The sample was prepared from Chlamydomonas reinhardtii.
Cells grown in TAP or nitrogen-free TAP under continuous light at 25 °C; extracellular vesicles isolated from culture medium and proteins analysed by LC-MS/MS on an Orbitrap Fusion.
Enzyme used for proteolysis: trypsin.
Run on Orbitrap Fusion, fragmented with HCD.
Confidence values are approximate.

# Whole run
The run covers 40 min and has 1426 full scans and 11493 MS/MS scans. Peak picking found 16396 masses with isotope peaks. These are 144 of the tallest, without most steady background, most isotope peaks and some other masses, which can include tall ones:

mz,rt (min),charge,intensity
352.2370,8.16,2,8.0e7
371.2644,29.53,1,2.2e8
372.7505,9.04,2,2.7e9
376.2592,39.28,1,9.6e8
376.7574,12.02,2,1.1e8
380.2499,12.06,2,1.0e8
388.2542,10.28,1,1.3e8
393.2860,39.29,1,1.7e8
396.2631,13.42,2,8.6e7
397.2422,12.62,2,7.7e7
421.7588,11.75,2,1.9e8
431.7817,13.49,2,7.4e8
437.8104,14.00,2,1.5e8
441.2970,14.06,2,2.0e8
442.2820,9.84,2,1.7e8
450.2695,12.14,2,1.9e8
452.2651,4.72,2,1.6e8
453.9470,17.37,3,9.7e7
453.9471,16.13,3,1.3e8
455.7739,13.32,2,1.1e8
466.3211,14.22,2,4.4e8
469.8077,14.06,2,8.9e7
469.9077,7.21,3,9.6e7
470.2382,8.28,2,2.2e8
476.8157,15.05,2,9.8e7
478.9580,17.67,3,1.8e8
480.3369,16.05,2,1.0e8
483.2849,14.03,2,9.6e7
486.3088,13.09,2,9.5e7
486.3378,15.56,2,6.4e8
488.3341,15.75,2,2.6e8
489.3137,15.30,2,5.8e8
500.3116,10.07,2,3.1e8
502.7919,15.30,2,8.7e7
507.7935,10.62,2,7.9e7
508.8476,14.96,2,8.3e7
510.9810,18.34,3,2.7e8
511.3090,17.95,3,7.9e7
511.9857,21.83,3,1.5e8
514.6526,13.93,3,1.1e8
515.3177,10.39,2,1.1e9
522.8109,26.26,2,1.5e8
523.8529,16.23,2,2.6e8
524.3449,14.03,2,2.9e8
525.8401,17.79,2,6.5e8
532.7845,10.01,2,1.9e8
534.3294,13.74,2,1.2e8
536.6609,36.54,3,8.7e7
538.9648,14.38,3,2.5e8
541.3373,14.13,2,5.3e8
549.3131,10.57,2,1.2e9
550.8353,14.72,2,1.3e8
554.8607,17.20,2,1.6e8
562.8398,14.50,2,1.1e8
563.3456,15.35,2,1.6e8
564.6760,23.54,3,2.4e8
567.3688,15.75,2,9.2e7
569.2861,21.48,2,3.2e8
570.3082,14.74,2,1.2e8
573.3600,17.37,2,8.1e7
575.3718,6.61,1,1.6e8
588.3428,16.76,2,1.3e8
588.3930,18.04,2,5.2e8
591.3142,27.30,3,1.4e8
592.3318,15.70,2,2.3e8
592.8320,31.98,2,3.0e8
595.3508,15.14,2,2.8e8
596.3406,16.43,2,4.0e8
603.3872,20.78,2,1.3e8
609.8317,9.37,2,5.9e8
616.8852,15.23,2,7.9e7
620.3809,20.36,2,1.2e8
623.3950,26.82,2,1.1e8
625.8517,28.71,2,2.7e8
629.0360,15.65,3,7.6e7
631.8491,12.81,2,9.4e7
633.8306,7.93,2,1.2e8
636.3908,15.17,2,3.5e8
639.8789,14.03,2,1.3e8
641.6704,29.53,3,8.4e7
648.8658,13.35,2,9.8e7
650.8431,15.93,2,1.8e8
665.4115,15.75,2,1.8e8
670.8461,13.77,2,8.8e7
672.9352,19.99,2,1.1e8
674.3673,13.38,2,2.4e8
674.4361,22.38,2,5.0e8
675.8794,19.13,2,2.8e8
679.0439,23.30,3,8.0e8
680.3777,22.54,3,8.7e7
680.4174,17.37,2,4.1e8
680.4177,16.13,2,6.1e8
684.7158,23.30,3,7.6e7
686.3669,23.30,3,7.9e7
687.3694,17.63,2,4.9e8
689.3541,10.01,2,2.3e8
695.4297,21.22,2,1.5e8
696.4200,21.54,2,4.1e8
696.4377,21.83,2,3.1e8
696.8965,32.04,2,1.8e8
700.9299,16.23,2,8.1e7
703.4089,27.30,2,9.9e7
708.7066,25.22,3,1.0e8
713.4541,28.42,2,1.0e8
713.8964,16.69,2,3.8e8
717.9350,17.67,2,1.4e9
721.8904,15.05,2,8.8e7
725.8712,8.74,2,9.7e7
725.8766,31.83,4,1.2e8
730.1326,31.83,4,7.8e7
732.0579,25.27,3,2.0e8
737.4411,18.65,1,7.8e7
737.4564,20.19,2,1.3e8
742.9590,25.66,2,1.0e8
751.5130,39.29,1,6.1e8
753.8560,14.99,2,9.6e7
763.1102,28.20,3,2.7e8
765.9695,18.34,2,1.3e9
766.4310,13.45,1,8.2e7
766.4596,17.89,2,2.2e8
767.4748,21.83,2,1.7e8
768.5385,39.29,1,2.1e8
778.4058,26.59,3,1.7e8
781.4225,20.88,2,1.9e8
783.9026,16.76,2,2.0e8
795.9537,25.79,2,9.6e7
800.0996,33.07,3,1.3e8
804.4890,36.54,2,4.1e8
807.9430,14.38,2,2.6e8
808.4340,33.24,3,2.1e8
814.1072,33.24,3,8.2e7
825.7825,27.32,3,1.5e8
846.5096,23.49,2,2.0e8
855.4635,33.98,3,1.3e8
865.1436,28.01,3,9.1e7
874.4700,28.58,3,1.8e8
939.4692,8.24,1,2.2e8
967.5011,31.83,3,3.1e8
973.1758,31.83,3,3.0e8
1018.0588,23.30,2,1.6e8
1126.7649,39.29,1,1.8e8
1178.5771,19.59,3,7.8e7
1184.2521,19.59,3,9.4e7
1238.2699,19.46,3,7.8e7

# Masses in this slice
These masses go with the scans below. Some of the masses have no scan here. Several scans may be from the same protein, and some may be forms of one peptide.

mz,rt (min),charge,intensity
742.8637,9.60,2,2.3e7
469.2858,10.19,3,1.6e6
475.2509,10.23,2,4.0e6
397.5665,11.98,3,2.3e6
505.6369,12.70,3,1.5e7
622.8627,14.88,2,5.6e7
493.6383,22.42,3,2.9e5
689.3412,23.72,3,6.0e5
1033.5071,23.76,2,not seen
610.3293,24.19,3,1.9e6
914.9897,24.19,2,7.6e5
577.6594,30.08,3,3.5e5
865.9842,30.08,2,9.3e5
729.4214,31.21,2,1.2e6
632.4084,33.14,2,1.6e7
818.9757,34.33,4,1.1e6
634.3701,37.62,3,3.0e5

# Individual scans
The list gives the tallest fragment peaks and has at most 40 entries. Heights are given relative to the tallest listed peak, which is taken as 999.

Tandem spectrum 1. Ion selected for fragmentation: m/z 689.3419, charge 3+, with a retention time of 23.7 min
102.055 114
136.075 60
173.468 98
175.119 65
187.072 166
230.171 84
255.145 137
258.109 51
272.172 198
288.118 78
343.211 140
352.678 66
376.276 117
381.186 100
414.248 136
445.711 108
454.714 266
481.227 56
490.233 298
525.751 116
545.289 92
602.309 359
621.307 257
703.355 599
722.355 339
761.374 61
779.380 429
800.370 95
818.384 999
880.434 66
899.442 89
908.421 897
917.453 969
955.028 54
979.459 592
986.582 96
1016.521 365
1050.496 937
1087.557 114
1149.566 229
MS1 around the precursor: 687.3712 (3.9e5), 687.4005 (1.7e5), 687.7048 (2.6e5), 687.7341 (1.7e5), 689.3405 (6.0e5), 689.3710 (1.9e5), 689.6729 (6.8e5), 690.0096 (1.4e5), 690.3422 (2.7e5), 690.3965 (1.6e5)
Best candidate: [TMT6plex]-DFETGEAAVVDTGMAAPR
Assignment confidence: almost certain
Peaks accounted for: 102.06 (imm(E)) | 175.12 (y1) | 187.07 (GE internal) | 230.17 (tag ion) | 255.15 (y2-NH3) | 258.11 (GEA internal) | 272.17 (y2) | 288.12 (ETG internal) | 343.21 (y3) | 414.25 (y4) | 545.29 (y5) | 602.31 (y6) | 621.31 (b3) | 703.36 (y7) | 722.36 (b4) | 761.37 (b5-H2O) | 779.38 (b5) | 800.37 (y8-H2O) | 818.38 (y8) | 899.44 (y9-H2O) | 908.42 (b6) | 917.45 (y9) | 979.46 (b7) | 1016.52 (y10) | 1050.50 (b8) | 1087.56 (y11) | 1149.57 (b9)

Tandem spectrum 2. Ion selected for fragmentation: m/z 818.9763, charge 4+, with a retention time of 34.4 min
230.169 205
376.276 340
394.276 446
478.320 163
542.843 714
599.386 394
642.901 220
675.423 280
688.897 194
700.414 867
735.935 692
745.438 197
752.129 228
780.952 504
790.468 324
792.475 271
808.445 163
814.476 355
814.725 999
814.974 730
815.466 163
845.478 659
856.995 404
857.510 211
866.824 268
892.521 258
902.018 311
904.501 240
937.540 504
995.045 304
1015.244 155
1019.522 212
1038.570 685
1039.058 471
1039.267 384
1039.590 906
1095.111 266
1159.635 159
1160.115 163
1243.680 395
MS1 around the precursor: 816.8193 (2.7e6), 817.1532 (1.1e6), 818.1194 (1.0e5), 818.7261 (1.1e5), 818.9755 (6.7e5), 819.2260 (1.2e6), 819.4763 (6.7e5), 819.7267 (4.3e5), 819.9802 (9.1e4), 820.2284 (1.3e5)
Best candidate: [TMT6plex]-TK[TMT6plex]VPAEISDALEAIK[TMT6plex]DNDEAVK[TMT6plex]
Assignment confidence: almost certain
Peaks accounted for: 230.17 (tag ion) | 376.28 (y1) | 394.28 (b3^2) | 478.32 (b5^2) | 542.84 (b6^2) | 599.39 (b7^2) | 642.90 (b8^2) | 675.42 (y4) | 688.90 (y8^2) | 700.41 (b9^2) | 735.94 (b10^2) | 745.44 (y9^2) | 752.13 (b15^3) | 780.95 (y10^2) | 790.47 (b16^3) | 792.48 (b11^2) | 814.48 (precursor-H2O^4) | 814.73 (precursor-NH3^4) | 814.97 (precursor-NH3^4+i) | 845.48 (y11^2) | 857.00 (b12^2) | 866.82 (b18^3) | 892.52 (b13^2) | 902.02 (y12^2) | 904.50 (y6) | 937.54 (y13^2) | 995.05 (y14^2) | 1019.52 (y7) | 1038.57 (y15^2) | 1095.11 (y16^2) | 1159.64 (y17^2) | 1243.68 (y19^2)

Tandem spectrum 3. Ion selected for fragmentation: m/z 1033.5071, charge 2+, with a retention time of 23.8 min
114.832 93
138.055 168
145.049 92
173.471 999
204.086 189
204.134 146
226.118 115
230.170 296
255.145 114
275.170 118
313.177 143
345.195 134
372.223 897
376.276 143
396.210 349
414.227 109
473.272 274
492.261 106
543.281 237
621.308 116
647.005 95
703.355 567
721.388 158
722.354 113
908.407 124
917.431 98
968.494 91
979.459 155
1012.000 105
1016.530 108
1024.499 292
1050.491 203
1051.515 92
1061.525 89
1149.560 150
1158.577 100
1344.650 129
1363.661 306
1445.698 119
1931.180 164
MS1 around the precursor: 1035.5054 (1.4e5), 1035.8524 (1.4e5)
Same neutral mass as scan 1, in a different charge state and at about the same time. The peaks in common include scan 1's b3, b4, b6, b7, b8, b9, y7 and y10.
Best candidate: [TMT6plex]-DFETGEAAVVDTGMAAPR
Assignment confidence: almost certain
Peaks accounted for: 230.17 (tag ion) | 255.15 (y2-NH3) | 345.20 (b1) | 492.26 (b2) | 621.31 (b3) | 703.36 (y7) | 722.35 (b4) | 908.41 (b6) | 979.46 (b7) | 1016.53 (y10) | 1024.50 (precursor-H2O^2) | 1050.49 (b8) | 1149.56 (b9) | 1158.58 (y12) | 1344.65 (y14) | 1363.66 (b11) | 1445.70 (y15)

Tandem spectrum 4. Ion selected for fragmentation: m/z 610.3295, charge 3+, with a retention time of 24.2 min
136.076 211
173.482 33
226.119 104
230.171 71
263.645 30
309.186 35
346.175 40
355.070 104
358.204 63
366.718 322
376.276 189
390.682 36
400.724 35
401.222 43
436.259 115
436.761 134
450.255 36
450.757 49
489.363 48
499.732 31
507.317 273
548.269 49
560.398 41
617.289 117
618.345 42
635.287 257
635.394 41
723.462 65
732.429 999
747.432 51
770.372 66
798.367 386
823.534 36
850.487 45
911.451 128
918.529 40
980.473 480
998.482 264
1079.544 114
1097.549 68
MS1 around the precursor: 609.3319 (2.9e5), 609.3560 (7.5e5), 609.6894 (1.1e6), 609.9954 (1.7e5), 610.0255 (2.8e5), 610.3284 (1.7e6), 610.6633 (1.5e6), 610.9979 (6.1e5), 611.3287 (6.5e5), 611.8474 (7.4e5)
Best candidate: [TMT6plex]-ASC[Carbamidomethyl]SYLSVPQMK[TMT6plex]
Assignment confidence: almost certain
Peaks accounted for: 136.08 (imm(Y)) | 226.12 (PQ internal) | 230.17 (tag ion) | 358.20 (y4-NH3^2) | 366.72 (y4^2) | 376.28 (y1) | 507.32 (y2) | 548.27 (b3) | 617.29 (b4-H2O) | 618.35 (y3-NH3) | 732.43 (y4) | 770.37 (a5) | 798.37 (b5) | 911.45 (b6) | 918.53 (y6) | 980.47 (b7-H2O) | 998.48 (b7) | 1079.54 (b8-H2O) | 1097.55 (b8)

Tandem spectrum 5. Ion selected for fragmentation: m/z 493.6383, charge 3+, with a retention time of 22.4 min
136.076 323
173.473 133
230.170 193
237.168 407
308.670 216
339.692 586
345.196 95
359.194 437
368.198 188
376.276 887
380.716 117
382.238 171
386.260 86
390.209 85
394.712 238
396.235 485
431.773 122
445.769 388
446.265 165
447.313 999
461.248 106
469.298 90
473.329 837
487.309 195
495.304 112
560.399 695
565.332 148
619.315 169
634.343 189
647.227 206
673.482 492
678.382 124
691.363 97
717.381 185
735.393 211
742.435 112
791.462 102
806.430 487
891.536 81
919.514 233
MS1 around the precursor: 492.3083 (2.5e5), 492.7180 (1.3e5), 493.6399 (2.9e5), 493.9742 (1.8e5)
Best candidate: [TMT6plex]-GVTM[Oxidation]TALLAK[TMT6plex]
Assignment confidence: almost certain
Peaks accounted for: 230.17 (tag ion) | 376.28 (y1) | 386.26 (b2) | 447.31 (y2) | 469.30 (b3-H2O) | 487.31 (b3) | 560.40 (y3) | 634.34 (b4) | 673.48 (y4) | 717.38 (b5-H2O) | 735.39 (b5) | 742.44 (b6-CH4SO) | 806.43 (b6) | 919.51 (b7)

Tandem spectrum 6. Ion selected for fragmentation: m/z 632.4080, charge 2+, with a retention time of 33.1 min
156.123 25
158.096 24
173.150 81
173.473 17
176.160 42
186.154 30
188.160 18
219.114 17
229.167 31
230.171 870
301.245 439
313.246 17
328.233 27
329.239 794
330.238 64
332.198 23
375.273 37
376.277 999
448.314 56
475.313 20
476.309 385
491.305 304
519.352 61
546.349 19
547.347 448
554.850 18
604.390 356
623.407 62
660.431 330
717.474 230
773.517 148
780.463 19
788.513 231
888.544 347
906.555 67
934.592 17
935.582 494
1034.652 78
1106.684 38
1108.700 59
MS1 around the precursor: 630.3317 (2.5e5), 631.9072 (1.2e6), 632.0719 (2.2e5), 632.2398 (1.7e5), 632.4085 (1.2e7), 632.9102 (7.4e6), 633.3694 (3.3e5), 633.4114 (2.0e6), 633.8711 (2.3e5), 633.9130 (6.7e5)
Best candidate: [TMT6plex]-VFALLDK[TMT6plex]
Assignment confidence: almost certain
Peaks accounted for: 219.11 (FA internal) | 230.17 (tag ion) | 301.25 (a1) | 329.24 (b1) | 332.20 (FAL internal) | 376.28 (y1) | 448.31 (a2) | 476.31 (b2) | 491.31 (y2) | 519.35 (a3) | 547.35 (b3) | 604.39 (y3) | 623.41 (precursor-H2O^2) | 660.43 (b4) | 717.47 (y4) | 773.52 (b5) | 788.51 (y5) | 888.54 (b6) | 935.58 (y6)

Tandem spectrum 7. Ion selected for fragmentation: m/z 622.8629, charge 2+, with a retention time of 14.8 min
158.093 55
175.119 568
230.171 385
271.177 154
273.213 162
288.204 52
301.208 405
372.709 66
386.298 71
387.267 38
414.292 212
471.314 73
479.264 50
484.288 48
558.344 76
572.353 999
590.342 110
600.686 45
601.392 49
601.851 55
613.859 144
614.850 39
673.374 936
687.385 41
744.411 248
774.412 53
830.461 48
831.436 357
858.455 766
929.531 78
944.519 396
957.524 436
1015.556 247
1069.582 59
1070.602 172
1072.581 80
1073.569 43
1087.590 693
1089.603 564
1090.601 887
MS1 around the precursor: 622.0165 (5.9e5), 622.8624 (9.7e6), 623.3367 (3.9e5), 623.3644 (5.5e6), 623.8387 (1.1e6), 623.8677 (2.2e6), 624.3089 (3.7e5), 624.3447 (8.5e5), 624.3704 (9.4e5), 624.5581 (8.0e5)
Best candidate: [TMT6plex]-ALGSDANVIR
Assignment confidence: almost certain
Peaks accounted for: 158.09 (y1-NH3) | 175.12 (y1) | 230.17 (tag ion) | 271.18 (y2-NH3) | 273.21 (a1) | 288.20 (y2) | 301.21 (b1) | 386.30 (a2) | 414.29 (b2) | 471.31 (b3) | 484.29 (y4-NH3) | 558.34 (b4) | 572.35 (y5) | 613.86 (precursor-H2O^2) | 673.37 (b5) | 687.39 (y6) | 744.41 (b6) | 774.41 (y7) | 830.46 (a7) | 831.44 (y8) | 858.46 (b7) | 929.53 (a8) | 944.52 (y9) | 957.52 (b8) | 1070.60 (b9)

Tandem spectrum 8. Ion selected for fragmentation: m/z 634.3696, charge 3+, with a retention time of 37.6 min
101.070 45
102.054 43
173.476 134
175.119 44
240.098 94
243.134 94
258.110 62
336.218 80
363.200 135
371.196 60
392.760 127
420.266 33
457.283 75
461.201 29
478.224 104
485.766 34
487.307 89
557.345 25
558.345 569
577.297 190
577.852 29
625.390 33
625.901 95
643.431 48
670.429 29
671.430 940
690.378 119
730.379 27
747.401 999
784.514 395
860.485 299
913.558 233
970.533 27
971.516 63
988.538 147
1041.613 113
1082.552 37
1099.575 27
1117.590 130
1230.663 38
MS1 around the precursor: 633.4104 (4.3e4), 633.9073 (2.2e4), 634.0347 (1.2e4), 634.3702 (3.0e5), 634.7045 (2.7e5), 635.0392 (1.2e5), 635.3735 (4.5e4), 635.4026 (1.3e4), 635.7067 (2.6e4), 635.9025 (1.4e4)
Best candidate: [TMT6plex]-SAVAILEQLGLVDTSR
Assignment confidence: almost certain
Peaks accounted for: 101.07 (imm(Q)) | 102.05 (imm(E)) | 175.12 (y1) | 240.10 (EQ-H2O internal) | 243.13 (LE internal) | 258.11 (EQ internal) | 363.20 (y3) | 371.20 (LEQ internal) | 461.20 (y4-NH3) | 478.22 (y4) | 485.77 (y9-H2O^2) | 487.31 (b3) | 558.35 (b4) | 577.30 (y5) | 643.43 (a5) | 671.43 (b5) | 690.38 (y6) | 730.38 (y7-NH3) | 747.40 (y7) | 784.51 (b6) | 860.49 (y8) | 913.56 (b7) | 970.53 (y9-H2O) | 971.52 (y9-NH3) | 988.54 (y9) | 1041.61 (b8) | 1099.58 (y10-H2O) | 1117.59 (y10) | 1230.66 (y11)

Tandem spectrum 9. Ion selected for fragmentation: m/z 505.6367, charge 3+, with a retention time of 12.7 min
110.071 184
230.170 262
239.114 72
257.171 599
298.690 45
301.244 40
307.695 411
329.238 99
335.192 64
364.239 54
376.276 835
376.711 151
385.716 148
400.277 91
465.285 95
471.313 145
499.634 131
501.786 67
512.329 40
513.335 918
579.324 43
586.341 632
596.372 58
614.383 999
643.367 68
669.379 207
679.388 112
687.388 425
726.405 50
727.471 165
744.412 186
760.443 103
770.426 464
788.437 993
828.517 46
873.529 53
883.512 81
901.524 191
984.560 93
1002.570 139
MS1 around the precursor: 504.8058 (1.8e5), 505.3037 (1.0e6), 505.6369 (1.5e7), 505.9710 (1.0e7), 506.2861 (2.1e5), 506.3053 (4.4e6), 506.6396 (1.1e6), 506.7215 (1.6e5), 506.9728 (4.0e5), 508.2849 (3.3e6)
Best candidate: [TMT6plex]-VAADTTITHK[TMT6plex]
Assignment confidence: almost certain
Peaks accounted for: 110.07 (imm(H)) | 230.17 (tag ion) | 239.11 (TH internal) | 257.17 (y2^2) | 298.69 (y3-H2O^2) | 301.24 (a1) | 307.70 (y3^2) | 329.24 (b1) | 364.24 (y4^2) | 376.28 (y1) | 400.28 (b2) | 465.29 (y6^2) | 471.31 (b3) | 499.63 (precursor-H2O^3) | 513.34 (y2) | 586.34 (b4) | 596.37 (y3-H2O) | 614.38 (y3) | 669.38 (b5-H2O) | 687.39 (b5) | 727.47 (y4) | 760.44 (a6) | 770.43 (b6-H2O) | 788.44 (b6) | 828.52 (y5) | 873.53 (a7) | 883.51 (b7-H2O) | 901.52 (b7) | 984.56 (b8-H2O) | 1002.57 (b8)

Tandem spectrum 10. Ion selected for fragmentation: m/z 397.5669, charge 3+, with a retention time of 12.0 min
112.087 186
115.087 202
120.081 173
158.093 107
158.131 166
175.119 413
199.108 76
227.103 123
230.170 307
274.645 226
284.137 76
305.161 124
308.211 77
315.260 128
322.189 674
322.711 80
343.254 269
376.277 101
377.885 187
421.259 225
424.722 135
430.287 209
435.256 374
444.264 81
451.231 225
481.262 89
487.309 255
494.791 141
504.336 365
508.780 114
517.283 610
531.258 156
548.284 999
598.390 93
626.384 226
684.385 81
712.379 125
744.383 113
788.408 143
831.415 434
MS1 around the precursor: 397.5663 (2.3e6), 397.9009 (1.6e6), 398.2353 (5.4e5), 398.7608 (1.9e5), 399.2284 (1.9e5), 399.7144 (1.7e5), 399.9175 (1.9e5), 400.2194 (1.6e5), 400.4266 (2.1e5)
Best candidate: [TMT6plex]-LSGRPEFR
Assignment confidence: almost certain
Peaks accounted for: 112.09 (imm(R-NH3)) | 120.08 (imm(F)) | 158.09 (y1-NH3) | 175.12 (y1) | 199.11 (PE-CO internal) | 227.10 (PE internal) | 230.17 (tag ion) | 274.65 (y4^2) | 305.16 (y2-NH3) | 315.26 (a1) | 322.19 (y2) | 343.25 (b1) | 424.72 (y7^2) | 430.29 (b2) | 435.26 (b6^2) | 451.23 (y3) | 487.31 (b3) | 531.26 (y4-NH3) | 548.28 (y4) | 626.38 (b4-NH3) | 744.38 (y6-NH3) | 831.42 (y7-NH3)

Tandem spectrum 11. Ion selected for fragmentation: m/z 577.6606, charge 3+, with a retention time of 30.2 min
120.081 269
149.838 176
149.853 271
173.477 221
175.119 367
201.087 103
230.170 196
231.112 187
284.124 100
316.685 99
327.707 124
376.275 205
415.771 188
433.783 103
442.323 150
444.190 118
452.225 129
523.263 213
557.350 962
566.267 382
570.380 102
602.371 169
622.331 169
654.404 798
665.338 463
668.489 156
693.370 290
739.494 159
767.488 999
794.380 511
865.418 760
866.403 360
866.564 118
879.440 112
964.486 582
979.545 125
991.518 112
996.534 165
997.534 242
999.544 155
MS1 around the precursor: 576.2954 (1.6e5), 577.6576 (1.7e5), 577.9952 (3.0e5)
Best candidate: [TMT6plex]-VLDPIVAEVNGGYR
Assignment confidence: almost certain
Peaks accounted for: 175.12 (y1) | 201.09 (AE internal) | 230.17 (tag ion) | 442.32 (b2) | 452.23 (y4) | 557.35 (b3) | 566.27 (y5) | 654.40 (b4) | 665.34 (y6) | 739.49 (a5) | 767.49 (b5) | 794.38 (y7) | 865.42 (y8) | 866.56 (b6) | 964.49 (y9)

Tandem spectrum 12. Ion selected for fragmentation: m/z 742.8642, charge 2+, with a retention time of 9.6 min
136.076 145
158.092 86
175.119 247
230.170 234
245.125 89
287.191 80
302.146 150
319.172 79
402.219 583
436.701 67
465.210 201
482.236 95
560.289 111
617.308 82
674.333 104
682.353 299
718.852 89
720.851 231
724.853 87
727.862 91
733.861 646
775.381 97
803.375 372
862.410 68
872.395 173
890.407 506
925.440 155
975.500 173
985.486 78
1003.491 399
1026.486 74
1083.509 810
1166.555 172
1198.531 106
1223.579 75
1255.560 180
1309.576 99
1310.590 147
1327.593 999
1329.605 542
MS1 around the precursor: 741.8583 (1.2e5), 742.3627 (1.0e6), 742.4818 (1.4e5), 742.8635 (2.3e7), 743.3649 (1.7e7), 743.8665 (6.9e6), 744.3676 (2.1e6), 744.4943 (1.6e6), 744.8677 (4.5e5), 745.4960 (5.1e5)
Best candidate: [TMT6plex]-GDGTGGESIYGSR
Assignment confidence: almost certain
Peaks accounted for: 136.08 (imm(Y)) | 158.09 (y1-NH3) | 175.12 (y1) | 230.17 (tag ion) | 245.13 (y2-NH3) | 287.19 (b1) | 302.15 (y3-NH3) | 319.17 (y3) | 402.22 (b2) | 465.21 (y4-NH3) | 482.24 (y4) | 560.29 (b4) | 617.31 (b5) | 674.33 (b6) | 682.35 (y6) | 733.86 (precursor-H2O^2) | 775.38 (a7) | 803.38 (b7) | 862.41 (a8) | 872.40 (b8-H2O) | 890.41 (b8) | 925.44 (y9) | 975.50 (a9) | 985.49 (b9-H2O) | 1003.49 (b9) | 1026.49 (y10) | 1083.51 (y11) | 1166.56 (b10) | 1198.53 (y12) | 1223.58 (b11)

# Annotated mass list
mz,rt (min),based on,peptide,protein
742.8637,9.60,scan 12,[TMT6plex]-GDGTGGESIYGSR,Peptidyl-prolyl cis-trans isomerase (A8J282)
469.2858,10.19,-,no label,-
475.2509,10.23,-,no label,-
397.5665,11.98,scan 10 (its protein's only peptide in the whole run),[TMT6plex]-LSGRPEFR,"alpha-1,2-Mannosidase (A0A2K3DK84) (rests on one peptide)"
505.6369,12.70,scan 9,[TMT6plex]-VAADTTITHK[TMT6plex],Peptidyl-prolyl cis-trans isomerase (A8J282)
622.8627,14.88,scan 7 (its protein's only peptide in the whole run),[TMT6plex]-ALGSDANVIR,FAS1 domain-containing protein (A0A2K3D1W6) (rests on one peptide)
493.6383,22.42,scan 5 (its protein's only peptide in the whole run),[TMT6plex]-GVTM[Oxidation]TALLAK[TMT6plex],Dihydrolipoamide acetyltransferase component of pyruvate dehydrogenase complex (A0A2K3DW88) (rests on one peptide)
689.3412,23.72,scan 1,[TMT6plex]-DFETGEAAVVDTGMAAPR,Amine oxidase (A0A2K3CZT6)
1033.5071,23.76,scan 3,[TMT6plex]-DFETGEAAVVDTGMAAPR,Amine oxidase (A0A2K3CZT6)
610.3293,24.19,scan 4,[TMT6plex]-ASC[Carbamidomethyl]SYLSVPQMK[TMT6plex],EF-hand domain-containing protein (A8J6L6)
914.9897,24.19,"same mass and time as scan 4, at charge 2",[TMT6plex]-ASC[Carbamidomethyl]SYLSVPQMK[TMT6plex],EF-hand domain-containing protein (A8J6L6)
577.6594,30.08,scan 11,[TMT6plex]-VLDPIVAEVNGGYR,Amine oxidase (A0A2K3CZT6)
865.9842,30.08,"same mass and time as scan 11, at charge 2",[TMT6plex]-VLDPIVAEVNGGYR,Amine oxidase (A0A2K3CZT6)
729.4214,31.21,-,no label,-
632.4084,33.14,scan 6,[TMT6plex]-VFALLDK[TMT6plex],EF-hand domain-containing protein (A8J6L6)
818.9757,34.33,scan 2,[TMT6plex]-TK[TMT6plex]VPAEISDALEAIK[TMT6plex]DNDEAVK[TMT6plex],methylenetetrahydrofolate reductase (NADH) (A0A2K3DA10)
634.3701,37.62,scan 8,[TMT6plex]-SAVAILEQLGLVDTSR,methylenetetrahydrofolate reductase (NADH) (A0A2K3DA10)

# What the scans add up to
- Scans 1, 3 and 11: 2 peptides of Amine oxidase (CHLRE_13g572750v5, A0A2K3CZT6). These scans cover residues 205-218 and 825-842 of its 869 residues.
- Scans 2 and 8: 2 peptides of methylenetetrahydrofolate reductase (NADH) (CHLRE_10g433600v5, A0A2K3DA10). These scans cover residues 239-260 and 293-308 of its 600 residues.
- Scans 4 and 6: 2 peptides of EF-hand domain-containing protein (CHLRE_17g724750v5, A8J6L6). These scans cover residues 72-90 of its 186 residues.
- Scans 9 and 12: 2 peptides of Peptidyl-prolyl cis-trans isomerase (CHLRE_06g284900v5, A8J282). These scans cover residues 45-54 and 126-138 of its 222 residues.